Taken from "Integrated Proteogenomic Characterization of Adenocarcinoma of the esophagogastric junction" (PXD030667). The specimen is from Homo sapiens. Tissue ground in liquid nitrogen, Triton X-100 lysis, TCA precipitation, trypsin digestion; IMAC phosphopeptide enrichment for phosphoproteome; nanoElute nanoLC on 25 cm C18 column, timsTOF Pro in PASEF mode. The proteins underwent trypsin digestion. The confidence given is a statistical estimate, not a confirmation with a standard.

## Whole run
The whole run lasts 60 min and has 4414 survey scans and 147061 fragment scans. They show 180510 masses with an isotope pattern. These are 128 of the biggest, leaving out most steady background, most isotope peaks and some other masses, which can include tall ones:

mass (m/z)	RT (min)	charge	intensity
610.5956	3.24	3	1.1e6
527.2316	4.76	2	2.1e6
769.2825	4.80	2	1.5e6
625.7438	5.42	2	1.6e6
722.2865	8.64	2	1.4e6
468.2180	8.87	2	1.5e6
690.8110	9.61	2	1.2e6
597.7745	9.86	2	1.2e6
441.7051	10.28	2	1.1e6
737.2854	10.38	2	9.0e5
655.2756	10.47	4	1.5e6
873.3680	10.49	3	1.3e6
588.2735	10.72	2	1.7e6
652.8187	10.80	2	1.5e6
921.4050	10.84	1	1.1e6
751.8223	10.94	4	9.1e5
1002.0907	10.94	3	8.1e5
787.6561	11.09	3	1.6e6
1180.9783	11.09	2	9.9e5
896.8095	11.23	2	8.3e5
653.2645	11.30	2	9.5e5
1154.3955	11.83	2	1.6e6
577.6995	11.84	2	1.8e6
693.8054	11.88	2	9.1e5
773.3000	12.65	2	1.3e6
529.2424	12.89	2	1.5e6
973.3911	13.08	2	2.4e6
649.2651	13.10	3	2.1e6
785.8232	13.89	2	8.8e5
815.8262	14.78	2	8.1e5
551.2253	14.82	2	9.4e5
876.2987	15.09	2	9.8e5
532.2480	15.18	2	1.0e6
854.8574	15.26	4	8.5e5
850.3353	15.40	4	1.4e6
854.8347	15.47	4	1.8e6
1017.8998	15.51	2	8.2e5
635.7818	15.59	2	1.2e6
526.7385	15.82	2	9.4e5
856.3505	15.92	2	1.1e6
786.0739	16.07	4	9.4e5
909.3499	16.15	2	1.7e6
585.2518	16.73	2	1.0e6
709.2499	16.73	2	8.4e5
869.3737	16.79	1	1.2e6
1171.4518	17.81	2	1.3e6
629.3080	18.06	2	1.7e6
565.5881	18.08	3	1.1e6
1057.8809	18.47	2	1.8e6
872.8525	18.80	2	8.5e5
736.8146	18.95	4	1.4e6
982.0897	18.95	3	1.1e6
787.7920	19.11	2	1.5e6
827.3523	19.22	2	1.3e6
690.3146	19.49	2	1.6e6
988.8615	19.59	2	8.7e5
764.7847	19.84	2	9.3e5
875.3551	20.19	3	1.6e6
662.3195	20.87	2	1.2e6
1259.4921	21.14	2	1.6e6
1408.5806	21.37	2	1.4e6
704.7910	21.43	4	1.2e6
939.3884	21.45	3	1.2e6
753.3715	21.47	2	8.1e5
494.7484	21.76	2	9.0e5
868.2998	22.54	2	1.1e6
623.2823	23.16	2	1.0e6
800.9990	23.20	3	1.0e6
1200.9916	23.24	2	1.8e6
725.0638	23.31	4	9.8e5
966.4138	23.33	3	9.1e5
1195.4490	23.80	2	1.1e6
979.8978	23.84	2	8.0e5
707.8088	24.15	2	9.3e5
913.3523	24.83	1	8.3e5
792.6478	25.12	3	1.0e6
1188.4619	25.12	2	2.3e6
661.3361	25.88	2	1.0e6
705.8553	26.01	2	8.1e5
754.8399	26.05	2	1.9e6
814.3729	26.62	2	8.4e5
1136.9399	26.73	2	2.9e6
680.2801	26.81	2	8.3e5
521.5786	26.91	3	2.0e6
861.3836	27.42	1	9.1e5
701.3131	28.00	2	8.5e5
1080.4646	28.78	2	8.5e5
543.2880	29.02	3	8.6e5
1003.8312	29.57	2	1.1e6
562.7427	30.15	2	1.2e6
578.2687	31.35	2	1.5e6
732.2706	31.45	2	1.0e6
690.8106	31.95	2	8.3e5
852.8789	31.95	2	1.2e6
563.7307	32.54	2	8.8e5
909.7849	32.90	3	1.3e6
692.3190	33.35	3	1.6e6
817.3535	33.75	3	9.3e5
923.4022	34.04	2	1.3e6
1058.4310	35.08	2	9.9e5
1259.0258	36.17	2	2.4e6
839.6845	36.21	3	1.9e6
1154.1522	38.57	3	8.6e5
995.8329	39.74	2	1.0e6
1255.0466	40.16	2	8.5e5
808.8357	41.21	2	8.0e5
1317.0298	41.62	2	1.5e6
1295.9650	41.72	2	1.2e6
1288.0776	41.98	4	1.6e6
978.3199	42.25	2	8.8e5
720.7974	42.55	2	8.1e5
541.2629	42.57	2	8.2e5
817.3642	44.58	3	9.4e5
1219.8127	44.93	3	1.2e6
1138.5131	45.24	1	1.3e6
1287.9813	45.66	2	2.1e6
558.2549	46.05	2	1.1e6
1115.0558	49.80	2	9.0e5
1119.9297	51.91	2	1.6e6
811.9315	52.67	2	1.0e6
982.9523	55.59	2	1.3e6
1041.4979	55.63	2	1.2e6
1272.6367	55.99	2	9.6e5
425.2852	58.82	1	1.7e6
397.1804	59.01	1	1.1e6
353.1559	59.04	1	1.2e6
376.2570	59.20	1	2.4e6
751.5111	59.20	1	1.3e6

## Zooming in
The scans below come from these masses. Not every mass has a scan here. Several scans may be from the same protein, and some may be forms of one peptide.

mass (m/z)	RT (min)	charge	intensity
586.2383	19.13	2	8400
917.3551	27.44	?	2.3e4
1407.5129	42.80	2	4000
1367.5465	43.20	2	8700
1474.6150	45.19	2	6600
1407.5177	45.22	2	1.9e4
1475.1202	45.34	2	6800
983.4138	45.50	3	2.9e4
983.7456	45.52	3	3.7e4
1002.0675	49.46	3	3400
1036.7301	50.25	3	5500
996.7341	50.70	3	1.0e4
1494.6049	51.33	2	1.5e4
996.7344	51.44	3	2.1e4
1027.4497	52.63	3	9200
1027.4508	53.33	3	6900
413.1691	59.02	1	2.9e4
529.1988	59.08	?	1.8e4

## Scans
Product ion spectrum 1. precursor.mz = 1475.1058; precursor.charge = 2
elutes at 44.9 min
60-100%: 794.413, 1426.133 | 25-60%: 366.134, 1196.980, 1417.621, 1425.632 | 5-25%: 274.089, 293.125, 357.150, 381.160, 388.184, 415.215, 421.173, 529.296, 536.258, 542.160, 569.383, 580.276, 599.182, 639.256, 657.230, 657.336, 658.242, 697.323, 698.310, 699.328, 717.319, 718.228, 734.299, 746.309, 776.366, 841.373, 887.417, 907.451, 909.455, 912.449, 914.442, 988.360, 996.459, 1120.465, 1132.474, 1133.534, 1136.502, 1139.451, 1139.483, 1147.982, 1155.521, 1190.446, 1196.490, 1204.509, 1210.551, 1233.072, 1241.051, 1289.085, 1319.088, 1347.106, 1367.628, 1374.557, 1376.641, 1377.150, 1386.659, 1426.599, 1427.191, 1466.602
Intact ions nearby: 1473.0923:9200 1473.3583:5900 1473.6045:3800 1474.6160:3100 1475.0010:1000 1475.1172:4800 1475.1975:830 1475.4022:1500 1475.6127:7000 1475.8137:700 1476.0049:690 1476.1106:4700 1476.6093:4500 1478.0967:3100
Peak assignments:
m/z 421.173: internal N(deam)GTF
m/z 794.413: y7
m/z 909.455: y8
m/z 996.459: b9
m/z 1426.133: precursor-H3PO4^2
m/z 1466.602: precursor-NH3^2
Match: ELAITDSEHSDAEVSC(cam)T(ph)DN(deam)GTFNLSR
Match confidence: possible, 50%

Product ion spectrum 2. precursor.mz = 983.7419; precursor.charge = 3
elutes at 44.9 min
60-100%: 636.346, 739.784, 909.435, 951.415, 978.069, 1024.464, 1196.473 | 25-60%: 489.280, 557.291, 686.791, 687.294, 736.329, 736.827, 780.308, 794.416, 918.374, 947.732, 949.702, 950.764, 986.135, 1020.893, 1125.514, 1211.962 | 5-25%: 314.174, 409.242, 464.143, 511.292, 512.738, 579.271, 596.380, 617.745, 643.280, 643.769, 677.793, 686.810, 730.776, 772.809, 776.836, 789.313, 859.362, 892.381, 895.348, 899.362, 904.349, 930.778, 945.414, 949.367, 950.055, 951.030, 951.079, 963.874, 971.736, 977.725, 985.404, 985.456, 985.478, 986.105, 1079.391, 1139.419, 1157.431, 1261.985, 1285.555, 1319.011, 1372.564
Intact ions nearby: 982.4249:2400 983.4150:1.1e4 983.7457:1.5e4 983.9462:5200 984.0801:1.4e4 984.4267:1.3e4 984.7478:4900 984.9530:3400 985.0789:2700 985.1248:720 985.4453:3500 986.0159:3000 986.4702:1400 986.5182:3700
Peak assignments:
m/z 314.174: b3
m/z 409.242: b4-H2O
m/z 464.143: internal SC(cam)TD
m/z 489.280: y4
m/z 512.738: y9^2
m/z 636.346: y5
m/z 643.280: y11^2
m/z 677.793: y12-H2O^2
m/z 686.791: y12^2
m/z 687.294: y12^2 M+1
m/z 730.776: b13-H2O^2
m/z 736.329: y13^2
m/z 736.827: y13^2 M+1
m/z 739.784: b13^2
m/z 780.308: b14-H2O^2
m/z 789.313: b14^2
m/z 794.416: y7
m/z 909.435: y8
m/z 951.079: precursor-H3PO4^3
m/z 951.415: precursor-H3PO4^3 M+1
m/z 977.725: precursor-H2O^3
m/z 978.069: precursor-NH3^3
m/z 1020.893: b18^2
m/z 1024.464: y9
m/z 1125.514: y10
m/z 1157.431: b21^2
m/z 1261.985: y22^2
m/z 1285.555: y11
m/z 1372.564: y12
Match: ELAITDS(ph)EHSDAEVSC(cam)TDN(deam)GTFNLSR
Match confidence: likely, 70%

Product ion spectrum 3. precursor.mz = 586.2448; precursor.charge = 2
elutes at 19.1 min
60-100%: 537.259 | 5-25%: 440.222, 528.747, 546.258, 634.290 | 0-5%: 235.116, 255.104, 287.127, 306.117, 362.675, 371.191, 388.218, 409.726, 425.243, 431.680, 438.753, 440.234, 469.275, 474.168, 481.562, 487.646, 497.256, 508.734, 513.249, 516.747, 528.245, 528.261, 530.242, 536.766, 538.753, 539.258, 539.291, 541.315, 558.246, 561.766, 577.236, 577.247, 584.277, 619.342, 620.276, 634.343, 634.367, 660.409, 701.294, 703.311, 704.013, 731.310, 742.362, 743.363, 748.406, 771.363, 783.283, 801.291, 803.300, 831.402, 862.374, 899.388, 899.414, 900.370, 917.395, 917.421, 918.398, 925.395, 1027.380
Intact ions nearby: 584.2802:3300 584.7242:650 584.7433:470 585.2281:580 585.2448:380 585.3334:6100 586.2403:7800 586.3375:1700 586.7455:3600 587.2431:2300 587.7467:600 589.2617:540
Peak assignments:
m/z 255.104: b2-NH3
m/z 440.222: b4-H3PO4
m/z 497.256: b5-H3PO4
m/z 537.259: precursor-H3PO4^2
m/z 577.247: precursor-H2O^2
m/z 584.277: b6-H3PO4
m/z 634.290: y5
m/z 703.311: y6-H3PO4
m/z 783.283: y6-H2O
m/z 801.291: y6
m/z 899.388: b8-H3PO4
m/z 900.370: y7
m/z 917.421: y8-H3PO4
Match: RDVS(ph)GSWER
Match confidence: confident, 98%

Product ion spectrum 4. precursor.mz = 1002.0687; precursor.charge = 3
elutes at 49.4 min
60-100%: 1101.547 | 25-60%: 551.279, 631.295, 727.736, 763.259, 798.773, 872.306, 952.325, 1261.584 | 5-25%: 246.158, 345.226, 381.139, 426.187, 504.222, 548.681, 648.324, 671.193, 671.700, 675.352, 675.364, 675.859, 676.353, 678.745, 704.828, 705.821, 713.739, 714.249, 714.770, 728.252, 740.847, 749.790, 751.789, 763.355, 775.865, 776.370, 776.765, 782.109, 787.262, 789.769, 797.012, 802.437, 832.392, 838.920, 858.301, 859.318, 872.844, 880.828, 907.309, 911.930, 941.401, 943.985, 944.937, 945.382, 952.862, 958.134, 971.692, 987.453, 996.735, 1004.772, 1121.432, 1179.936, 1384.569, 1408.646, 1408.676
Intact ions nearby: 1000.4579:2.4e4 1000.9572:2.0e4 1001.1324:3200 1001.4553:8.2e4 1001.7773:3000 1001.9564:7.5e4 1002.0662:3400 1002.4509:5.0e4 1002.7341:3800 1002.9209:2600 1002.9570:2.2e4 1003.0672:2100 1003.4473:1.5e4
Peak assignments:
m/z 246.158: y2
m/z 345.226: y3
m/z 551.279: y10^2
m/z 631.295: y11^2
m/z 648.324: y6
m/z 671.193: b11^2
m/z 671.700: b11^2 M+1
m/z 678.745: b12-H3PO4^2
m/z 704.828: y12^2
m/z 727.736: b12^2
m/z 749.790: b14-H3PO4^2
m/z 763.259: b13^2
m/z 763.355: y7
m/z 775.865: y14^2
m/z 787.262: b7
m/z 789.769: b14-H2O^2
m/z 798.773: b14^2
m/z 872.306: b15^2
m/z 952.325: b16^2
m/z 1101.547: y10
m/z 1121.432: b19^2
m/z 1261.584: y11
m/z 1384.569: y24-H2O^2
m/z 1408.646: y12
Match: AM(ox)DNHSDS(ph)EEELAAFC(cam)PQLDDSTVAR
Match confidence: likely, 75%
Next best: AM(ox)DNHS(ph)DSEEELAAFC(cam)PQLDDSTVAR - unlikely, 10%
Localization is not certain.

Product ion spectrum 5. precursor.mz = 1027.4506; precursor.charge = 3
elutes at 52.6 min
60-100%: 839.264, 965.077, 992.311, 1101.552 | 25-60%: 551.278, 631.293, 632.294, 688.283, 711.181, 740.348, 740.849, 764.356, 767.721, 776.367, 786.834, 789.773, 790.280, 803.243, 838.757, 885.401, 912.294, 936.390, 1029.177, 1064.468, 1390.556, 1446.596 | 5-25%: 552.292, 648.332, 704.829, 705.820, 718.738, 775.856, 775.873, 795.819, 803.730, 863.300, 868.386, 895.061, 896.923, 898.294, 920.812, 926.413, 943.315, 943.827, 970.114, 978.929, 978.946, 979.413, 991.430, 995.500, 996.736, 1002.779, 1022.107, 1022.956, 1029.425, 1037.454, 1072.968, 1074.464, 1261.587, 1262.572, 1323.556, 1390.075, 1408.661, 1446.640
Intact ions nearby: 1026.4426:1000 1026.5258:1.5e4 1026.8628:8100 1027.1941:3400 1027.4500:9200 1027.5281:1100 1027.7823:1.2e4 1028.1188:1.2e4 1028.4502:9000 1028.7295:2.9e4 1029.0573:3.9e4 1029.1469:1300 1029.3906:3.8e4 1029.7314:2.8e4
Peak assignments:
m/z 551.278: y10^2
m/z 631.293: y11^2
m/z 648.332: y6
m/z 704.829: y12^2
m/z 740.348: y13^2
m/z 740.849: y13^2 M+1
m/z 775.873: y14^2
m/z 896.923: y16^2
m/z 1101.552: y10
m/z 1261.587: y11
m/z 1408.661: y12
Match: RAM(ox)DNHSDSEEELAAFC(cam)PQLDDSTVAR
Match confidence: likely, 70%

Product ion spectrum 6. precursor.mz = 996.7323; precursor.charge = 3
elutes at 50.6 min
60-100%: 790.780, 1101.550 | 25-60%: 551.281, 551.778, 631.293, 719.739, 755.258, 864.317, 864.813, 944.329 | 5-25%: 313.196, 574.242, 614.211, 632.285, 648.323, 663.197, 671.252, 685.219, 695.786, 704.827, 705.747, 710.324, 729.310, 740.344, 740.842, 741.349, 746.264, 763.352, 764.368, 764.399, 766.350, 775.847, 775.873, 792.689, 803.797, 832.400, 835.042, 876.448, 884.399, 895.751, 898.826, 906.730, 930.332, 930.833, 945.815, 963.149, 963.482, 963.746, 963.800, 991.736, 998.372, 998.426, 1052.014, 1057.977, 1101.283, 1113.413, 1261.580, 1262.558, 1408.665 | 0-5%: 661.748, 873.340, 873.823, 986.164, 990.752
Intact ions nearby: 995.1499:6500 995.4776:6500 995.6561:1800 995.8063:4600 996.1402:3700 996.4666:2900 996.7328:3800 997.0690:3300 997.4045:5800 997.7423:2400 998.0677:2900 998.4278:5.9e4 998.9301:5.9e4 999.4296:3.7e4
Peak assignments:
m/z 551.281: y10^2
m/z 551.778: y10^2 M+1
m/z 614.211: b11-H3PO4^2
m/z 631.293: y11^2
m/z 648.323: y6
m/z 663.197: b11^2
m/z 704.827: y12^2
m/z 719.739: b12^2
m/z 740.344: y13^2
m/z 740.842: y13^2 M+1
m/z 741.349: y13^2 M+2
m/z 746.264: b13-H2O^2
m/z 755.258: b13^2
m/z 763.352: y7
m/z 775.873: y14^2
m/z 790.780: b14^2
m/z 832.400: y15^2
m/z 864.317: b15^2
m/z 864.813: b15^2 M+1
m/z 876.448: y8
m/z 944.329: b16^2
m/z 990.752: precursor-H2O^3
m/z 1101.550: y10
m/z 1113.413: b19^2
m/z 1261.580: y11
m/z 1408.665: y12
Match: AMDNHS(ph)DSEEELAAFC(cam)PQLDDSTVAR
Match confidence: possible, 60%
Next best: AMDNHSDS(ph)EEELAAFC(cam)PQLDDSTVAR - unlikely, 30%
Localization is not certain.

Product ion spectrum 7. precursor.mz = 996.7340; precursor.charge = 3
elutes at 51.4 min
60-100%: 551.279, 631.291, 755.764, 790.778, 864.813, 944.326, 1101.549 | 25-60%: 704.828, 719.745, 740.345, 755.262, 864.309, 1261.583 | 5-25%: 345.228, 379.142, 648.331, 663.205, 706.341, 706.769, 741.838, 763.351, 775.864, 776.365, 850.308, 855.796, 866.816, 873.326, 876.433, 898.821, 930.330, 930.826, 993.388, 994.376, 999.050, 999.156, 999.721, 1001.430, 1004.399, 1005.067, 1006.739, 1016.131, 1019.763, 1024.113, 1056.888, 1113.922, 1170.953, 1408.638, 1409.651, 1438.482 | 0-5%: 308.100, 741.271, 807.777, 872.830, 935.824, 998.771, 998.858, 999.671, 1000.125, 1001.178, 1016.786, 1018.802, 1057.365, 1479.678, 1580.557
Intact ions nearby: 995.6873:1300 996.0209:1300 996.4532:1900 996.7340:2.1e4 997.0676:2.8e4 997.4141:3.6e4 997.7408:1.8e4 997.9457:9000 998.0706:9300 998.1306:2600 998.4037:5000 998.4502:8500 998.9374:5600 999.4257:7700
Peak assignments:
m/z 345.228: y3
m/z 379.142: internal AFC(cam)
m/z 551.279: y10^2
m/z 631.291: y11^2
m/z 648.331: y6
m/z 663.205: b11^2
m/z 704.828: y12^2
m/z 719.745: b12^2
m/z 740.345: y13^2
m/z 755.262: b13^2
m/z 755.764: b13^2 M+1
m/z 763.351: y7
m/z 775.864: y14^2
m/z 776.365: y14^2 M+1
m/z 790.778: b14^2
m/z 855.796: b15-NH3^2
m/z 864.309: b15^2
m/z 864.813: b15^2 M+1
m/z 876.433: y8
m/z 935.824: b16-NH3^2
m/z 944.326: b16^2
m/z 1056.888: b18^2
m/z 1101.549: y10
m/z 1170.953: b20^2
m/z 1261.583: y11
m/z 1408.638: y12
m/z 1409.651: y12 M+1
m/z 1438.482: b12
m/z 1479.678: y13
m/z 1580.557: b14
Match: AMDNHS(ph)DSEEELAAFC(cam)PQLDDSTVAR
Match confidence: possible, 60%
Next best: AMDNHSDS(ph)EEELAAFC(cam)PQLDDSTVAR - unlikely, 25%
Localization is not certain.

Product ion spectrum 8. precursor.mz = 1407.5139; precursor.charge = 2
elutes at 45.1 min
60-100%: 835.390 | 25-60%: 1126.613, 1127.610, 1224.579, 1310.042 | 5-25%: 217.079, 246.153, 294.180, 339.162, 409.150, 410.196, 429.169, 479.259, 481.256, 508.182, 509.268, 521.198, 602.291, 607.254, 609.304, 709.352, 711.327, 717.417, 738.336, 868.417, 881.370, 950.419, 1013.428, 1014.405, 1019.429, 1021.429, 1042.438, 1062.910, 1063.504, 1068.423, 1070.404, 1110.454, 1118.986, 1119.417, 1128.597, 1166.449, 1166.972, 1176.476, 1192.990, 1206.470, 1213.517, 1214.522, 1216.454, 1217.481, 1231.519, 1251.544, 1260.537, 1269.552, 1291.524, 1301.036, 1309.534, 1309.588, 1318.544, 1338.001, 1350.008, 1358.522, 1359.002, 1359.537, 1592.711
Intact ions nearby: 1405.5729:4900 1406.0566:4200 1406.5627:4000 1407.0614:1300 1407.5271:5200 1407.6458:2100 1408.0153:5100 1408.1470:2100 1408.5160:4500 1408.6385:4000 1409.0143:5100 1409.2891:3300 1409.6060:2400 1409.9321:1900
Peak assignments:
m/z 246.153: y2
m/z 479.259: b5-H3PO4
m/z 609.304: y5
m/z 709.352: b7-H3PO4
m/z 738.336: y6
m/z 835.390: y7
m/z 950.419: y8
m/z 1019.429: y9-H3PO4
m/z 1070.404: y19-H3PO4^2
m/z 1119.417: y19^2
m/z 1213.517: y11-H3PO4
m/z 1214.522: y11-H3PO4 M+1
m/z 1358.522: precursor-H3PO4^2
Match: GQT(ph)PLTEGS(ph)EDLDGHS(ph)DPEESFAR
Match confidence: likely, 80%
Next best: GQT(ph)PLT(ph)EGSEDLDGHS(ph)DPEESFAR - unlikely, 5%
Localization is not certain.

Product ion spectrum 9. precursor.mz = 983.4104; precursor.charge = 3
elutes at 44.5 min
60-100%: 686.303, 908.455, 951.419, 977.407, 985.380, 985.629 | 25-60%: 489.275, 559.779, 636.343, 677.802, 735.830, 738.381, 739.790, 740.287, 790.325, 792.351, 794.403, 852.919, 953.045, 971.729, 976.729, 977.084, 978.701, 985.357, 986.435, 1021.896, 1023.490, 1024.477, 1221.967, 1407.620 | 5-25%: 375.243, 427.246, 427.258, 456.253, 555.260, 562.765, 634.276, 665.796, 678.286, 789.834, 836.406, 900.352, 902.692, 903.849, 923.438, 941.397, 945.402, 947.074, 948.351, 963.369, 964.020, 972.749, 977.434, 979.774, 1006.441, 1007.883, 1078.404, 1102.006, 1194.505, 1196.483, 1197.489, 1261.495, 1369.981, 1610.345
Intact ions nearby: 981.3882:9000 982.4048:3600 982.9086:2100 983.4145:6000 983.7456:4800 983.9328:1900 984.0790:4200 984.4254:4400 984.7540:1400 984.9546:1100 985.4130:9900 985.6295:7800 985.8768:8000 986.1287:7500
Peak assignments:
m/z 427.258: b4
m/z 489.275: y4
m/z 562.765: y10^2
m/z 634.276: y11-NH3^2
m/z 636.343: y5
m/z 686.303: y12^2
m/z 735.830: y13^2
m/z 739.790: b13^2
m/z 740.287: b13^2 M+1
m/z 794.403: y7
m/z 903.849: b16-H2O^2
m/z 908.455: y8
m/z 963.369: b17^2
m/z 977.407: precursor-H2O^3
m/z 1006.441: y9-NH3
m/z 1023.490: y9
m/z 1221.967: b22-NH3^2
m/z 1261.495: y22^2
Match: ELAITDS(ph)EHSDAEVSC(cam)TDNGTFNLSR
Match confidence: possible, 45%
Next best: ELAITDSEHS(ph)DAEVSC(cam)TDNGTFNLSR - unlikely, 25%; ELAIT(ph)DSEHSDAEVSC(cam)TDNGTFNLSR - unlikely, 15%
Localization is not certain.

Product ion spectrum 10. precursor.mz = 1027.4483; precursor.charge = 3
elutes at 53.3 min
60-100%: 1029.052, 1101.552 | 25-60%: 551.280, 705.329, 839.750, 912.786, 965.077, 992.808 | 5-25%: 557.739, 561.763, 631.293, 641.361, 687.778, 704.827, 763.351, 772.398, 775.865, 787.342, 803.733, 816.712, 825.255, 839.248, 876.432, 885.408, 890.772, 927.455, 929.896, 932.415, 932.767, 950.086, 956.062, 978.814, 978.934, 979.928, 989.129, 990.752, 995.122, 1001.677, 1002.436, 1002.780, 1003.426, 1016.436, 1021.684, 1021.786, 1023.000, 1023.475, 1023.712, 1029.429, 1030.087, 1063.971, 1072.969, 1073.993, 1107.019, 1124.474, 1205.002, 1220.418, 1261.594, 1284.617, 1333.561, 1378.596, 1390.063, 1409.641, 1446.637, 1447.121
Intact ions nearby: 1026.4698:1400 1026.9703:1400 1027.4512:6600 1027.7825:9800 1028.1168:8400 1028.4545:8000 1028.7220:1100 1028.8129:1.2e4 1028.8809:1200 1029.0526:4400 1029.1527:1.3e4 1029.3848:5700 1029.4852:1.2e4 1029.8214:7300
Peak assignments:
m/z 551.280: y10^2
m/z 631.293: y11^2
m/z 704.827: y12^2
m/z 763.351: y7
m/z 775.865: y14^2
m/z 876.432: y8
m/z 1021.786: precursor-NH3^3
m/z 1101.552: y10
m/z 1261.594: y11
Match: RAM(ox)DNHSDSEEELAAFC(cam)PQLDDSTVAR
Match confidence: possible, 60%

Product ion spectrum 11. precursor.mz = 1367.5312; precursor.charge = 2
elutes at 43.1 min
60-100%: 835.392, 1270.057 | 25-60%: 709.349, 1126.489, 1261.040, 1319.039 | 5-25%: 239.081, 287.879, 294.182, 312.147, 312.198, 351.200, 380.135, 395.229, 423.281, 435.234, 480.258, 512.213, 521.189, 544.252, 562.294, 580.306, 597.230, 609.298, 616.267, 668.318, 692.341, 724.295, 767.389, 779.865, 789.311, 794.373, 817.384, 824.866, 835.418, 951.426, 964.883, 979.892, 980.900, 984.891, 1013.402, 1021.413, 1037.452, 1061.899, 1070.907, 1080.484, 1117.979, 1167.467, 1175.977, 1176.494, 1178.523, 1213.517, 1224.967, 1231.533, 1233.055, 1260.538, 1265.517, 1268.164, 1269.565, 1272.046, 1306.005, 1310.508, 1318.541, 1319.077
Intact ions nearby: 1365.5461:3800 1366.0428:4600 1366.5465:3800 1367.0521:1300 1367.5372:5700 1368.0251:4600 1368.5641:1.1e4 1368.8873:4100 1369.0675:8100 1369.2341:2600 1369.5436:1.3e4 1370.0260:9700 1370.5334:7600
Peak assignments:
m/z 480.258: y4
m/z 580.306: b6-H3PO4
m/z 609.298: y5
m/z 709.349: b7-H3PO4
m/z 789.311: b7-H2O
m/z 817.384: y7-H2O
m/z 835.392: y7
m/z 1037.452: y9
m/z 1070.907: y19-NH3^2
m/z 1175.977: y21-NH3^2
m/z 1213.517: y11-H2O
m/z 1231.533: y11
m/z 1318.541: precursor-H3PO4^2
m/z 1319.039: precursor-H3PO4^2 M+1
Match: GQT(ph)PLTEGS(ph)EDLDGHSDPEESFAR
Match confidence: likely, 65%
Next best: GQTPLT(ph)EGS(ph)EDLDGHSDPEESFAR - unlikely, 25%
Localization is not certain.

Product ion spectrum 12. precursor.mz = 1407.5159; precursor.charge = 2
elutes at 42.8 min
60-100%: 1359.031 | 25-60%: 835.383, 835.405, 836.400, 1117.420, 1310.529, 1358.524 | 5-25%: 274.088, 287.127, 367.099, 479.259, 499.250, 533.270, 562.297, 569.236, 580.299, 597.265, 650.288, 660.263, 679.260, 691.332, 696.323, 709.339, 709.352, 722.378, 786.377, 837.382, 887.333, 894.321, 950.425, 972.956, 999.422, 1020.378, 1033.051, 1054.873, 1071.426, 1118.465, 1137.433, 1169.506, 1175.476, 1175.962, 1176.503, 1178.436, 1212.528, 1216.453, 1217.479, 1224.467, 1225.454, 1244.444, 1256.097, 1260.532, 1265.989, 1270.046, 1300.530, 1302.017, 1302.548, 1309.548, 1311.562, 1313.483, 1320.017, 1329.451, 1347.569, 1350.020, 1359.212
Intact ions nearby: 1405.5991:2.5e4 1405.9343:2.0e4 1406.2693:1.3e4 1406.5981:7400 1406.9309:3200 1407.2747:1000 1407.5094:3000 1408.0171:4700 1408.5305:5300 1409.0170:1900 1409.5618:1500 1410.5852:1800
Peak assignments:
m/z 367.099: b3
m/z 479.259: b5-H3PO4
m/z 580.299: b6-H3PO4
m/z 660.263: b6-H2O
m/z 709.352: b7-H3PO4
m/z 835.405: y7
m/z 950.425: y8
m/z 1117.420: y9
m/z 1175.476: y21-H3PO4^2
m/z 1175.962: y20^2
m/z 1224.467: y21^2
m/z 1265.989: y22-H3PO4^2
m/z 1358.524: precursor-H3PO4^2
m/z 1359.031: precursor-H3PO4^2 M+1
Match: GQT(ph)PLTEGS(ph)EDLDGHS(ph)DPEESFAR
Match confidence: likely, 75%

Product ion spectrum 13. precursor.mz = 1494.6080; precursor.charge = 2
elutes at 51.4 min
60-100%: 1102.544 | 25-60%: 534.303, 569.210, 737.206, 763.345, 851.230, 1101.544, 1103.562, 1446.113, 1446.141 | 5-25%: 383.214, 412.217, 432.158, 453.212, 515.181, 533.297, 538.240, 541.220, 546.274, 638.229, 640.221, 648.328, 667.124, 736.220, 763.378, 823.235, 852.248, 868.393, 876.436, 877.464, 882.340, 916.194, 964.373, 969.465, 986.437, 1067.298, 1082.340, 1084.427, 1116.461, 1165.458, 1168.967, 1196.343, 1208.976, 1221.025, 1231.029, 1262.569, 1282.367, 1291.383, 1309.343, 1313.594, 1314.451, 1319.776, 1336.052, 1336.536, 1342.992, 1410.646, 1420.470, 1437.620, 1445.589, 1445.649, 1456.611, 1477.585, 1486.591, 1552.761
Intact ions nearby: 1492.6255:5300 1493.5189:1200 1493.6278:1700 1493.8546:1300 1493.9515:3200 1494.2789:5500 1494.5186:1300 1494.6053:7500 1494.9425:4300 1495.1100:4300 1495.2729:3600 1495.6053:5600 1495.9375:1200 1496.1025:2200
Peak assignments:
m/z 432.158: b4
m/z 533.297: y5
m/z 569.210: b5
m/z 638.229: b6-H3PO4
m/z 648.328: y6
m/z 736.220: b6
m/z 763.345: y7
m/z 823.235: a7
m/z 851.230: b7
m/z 876.436: y8
m/z 1067.298: b9
m/z 1101.544: y10
m/z 1196.343: b10
m/z 1336.052: y23^2
m/z 1420.470: b12-H2O
m/z 1445.589: precursor-H3PO4^2
Match: AMDNHS(ph)DSEEELAAFC(cam)PQLDDSTVAR
Match confidence: likely, 80%
Next best: AMDNHSDS(ph)EEELAAFC(cam)PQLDDSTVAR - unlikely, 10%
Localization is not certain.

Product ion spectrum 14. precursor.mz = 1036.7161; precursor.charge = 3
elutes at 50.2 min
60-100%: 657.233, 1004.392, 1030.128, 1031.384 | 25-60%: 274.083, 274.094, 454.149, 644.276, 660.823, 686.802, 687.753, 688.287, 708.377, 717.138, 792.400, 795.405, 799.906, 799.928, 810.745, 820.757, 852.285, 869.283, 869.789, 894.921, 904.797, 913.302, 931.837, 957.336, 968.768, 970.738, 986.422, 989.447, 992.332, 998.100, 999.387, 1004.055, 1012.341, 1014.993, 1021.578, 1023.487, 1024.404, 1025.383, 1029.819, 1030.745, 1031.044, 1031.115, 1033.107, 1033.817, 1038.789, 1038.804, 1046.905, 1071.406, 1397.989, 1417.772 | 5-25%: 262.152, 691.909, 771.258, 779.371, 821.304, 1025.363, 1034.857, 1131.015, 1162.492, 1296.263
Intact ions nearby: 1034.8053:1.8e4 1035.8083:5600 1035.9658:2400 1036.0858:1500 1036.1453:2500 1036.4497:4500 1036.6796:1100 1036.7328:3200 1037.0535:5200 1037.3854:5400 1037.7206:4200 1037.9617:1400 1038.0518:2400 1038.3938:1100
Peak assignments: none made
Match: none found

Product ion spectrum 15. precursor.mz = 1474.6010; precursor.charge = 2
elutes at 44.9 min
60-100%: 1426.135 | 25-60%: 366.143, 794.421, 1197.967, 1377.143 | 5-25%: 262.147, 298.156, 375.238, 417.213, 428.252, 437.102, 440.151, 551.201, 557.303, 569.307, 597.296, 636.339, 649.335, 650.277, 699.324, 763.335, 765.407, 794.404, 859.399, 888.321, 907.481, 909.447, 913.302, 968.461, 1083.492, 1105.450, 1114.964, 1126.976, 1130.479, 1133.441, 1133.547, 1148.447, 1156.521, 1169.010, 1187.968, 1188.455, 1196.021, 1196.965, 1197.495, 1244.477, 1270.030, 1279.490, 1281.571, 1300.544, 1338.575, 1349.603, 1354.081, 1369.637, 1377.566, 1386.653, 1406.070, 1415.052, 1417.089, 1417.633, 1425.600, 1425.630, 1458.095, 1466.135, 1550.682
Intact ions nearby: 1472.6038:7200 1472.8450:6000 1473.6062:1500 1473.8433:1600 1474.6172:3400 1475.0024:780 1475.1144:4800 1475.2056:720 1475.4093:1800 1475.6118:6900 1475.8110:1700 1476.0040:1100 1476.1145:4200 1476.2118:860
Peak assignments:
m/z 262.147: y2
m/z 375.238: y3
m/z 636.339: y5
m/z 794.421: y7
m/z 859.399: b8
m/z 1083.492: b10
m/z 1148.447: b21-NH3^2
m/z 1338.575: b25-H3PO4^2
m/z 1425.630: precursor-H3PO4^2
Match: ELAITDSEHSDAEVS(ph)C(cam)TDNGTFNLSR
Match confidence: possible, 50%
Next best: ELAITDSEHSDAEVSC(cam)T(ph)DNGTFNLSR - unlikely, 25%; ELAITDSEHS(ph)DAEVSC(cam)TDNGTFNLSR - unlikely, 5%
Localization is not certain.

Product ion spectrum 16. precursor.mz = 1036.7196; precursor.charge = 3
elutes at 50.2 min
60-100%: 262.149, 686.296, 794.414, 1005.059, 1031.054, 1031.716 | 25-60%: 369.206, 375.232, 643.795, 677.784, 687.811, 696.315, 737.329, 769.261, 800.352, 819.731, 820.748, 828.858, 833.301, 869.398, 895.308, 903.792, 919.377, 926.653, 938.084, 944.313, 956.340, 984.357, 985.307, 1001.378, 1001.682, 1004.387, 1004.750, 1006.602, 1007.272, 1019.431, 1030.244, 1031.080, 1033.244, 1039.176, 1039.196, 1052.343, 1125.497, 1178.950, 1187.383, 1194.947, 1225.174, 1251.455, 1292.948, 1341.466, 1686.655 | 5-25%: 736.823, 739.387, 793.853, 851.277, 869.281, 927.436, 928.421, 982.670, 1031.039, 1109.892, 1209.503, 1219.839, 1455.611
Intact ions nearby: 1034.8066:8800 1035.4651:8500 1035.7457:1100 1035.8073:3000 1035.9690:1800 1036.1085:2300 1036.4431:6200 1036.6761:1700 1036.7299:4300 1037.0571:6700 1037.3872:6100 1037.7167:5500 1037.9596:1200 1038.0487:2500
Peak assignments:
m/z 262.149: y2
m/z 369.206: y6^2
m/z 375.232: y3
m/z 794.414: y7
m/z 1031.054: precursor-NH3^3
m/z 1341.466: y22^2
Match: ELAIT(ph)DSEHSDAEVS(ph)C(cam)T(ph)DNGTFNLSR
Match confidence: unlikely, 10%
Next best: ELAIT(ph)DS(ph)EHS(ph)DAEVSC(cam)TDNGTFNLSR - unlikely, 10%; ELAIT(ph)DS(ph)EHSDAEVS(ph)C(cam)TDNGTFNLSR - unlikely, 5%; ELAIT(ph)DSEHS(ph)DAEVS(ph)C(cam)TDNGTFNLSR - unlikely, 5%
Localization is not certain.

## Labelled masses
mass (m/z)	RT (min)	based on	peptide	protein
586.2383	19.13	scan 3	RDVS(ph)GSWER	RETREG3
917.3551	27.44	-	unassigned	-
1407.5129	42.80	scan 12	GQT(ph)PLTEGS(ph)EDLDGHS(ph)DPEESFAR (uncertain)	RETREG3, if the peptide is right
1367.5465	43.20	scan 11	GQT(ph)PLTEGS(ph)EDLDGHSDPEESFAR (site uncertain)	RETREG3
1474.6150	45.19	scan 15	ELAITDSEHSDAEVS(ph)C(cam)TDNGTFNLSR (site uncertain)	RETREG3
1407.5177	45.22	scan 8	GQT(ph)PLTEGS(ph)EDLDGHS(ph)DPEESFAR (site uncertain)	RETREG3
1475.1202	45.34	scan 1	ELAITDSEHSDAEVSC(cam)T(ph)DN(deam)GTFNLSR (only a guess)	RETREG3, if the peptide is right
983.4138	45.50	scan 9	ELAITDS(ph)EHSDAEVSC(cam)TDNGTFNLSR (site uncertain)	RETREG3
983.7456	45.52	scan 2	ELAITDS(ph)EHSDAEVSC(cam)TDN(deam)GTFNLSR (uncertain)	RETREG3, if the peptide is right
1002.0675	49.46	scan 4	AM(ox)DNHSDS(ph)EEELAAFC(cam)PQLDDSTVAR (site uncertain)	RETREG3
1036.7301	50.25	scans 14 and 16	ELAIT(ph)DSEHSDAEVS(ph)C(cam)T(ph)DNGTFNLSR (only a guess)	RETREG3, if the peptide is right
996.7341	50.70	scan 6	AMDNHS(ph)DSEEELAAFC(cam)PQLDDSTVAR (site uncertain)	RETREG3
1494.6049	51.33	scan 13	AMDNHS(ph)DSEEELAAFC(cam)PQLDDSTVAR (site uncertain)	RETREG3
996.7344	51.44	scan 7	AMDNHS(ph)DSEEELAAFC(cam)PQLDDSTVAR (site uncertain)	RETREG3
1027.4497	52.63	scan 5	RAM(ox)DNHSDSEEELAAFC(cam)PQLDDSTVAR (uncertain)	RETREG3, if the peptide is right
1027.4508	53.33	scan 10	RAM(ox)DNHSDSEEELAAFC(cam)PQLDDSTVAR (uncertain)	RETREG3, if the peptide is right
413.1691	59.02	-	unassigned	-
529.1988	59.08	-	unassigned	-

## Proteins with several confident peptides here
- Scans 3, 4, 6, 7, 8, 9, 11, 13 and 15: 4 peptides of Reticulophagy regulator 3 (RETREG3, Q86VR2). These scans cover residues 23-31 and 253-328 of its 466 residues. Scans 1, 2, 5, 10, 12 and 16 may belong here too.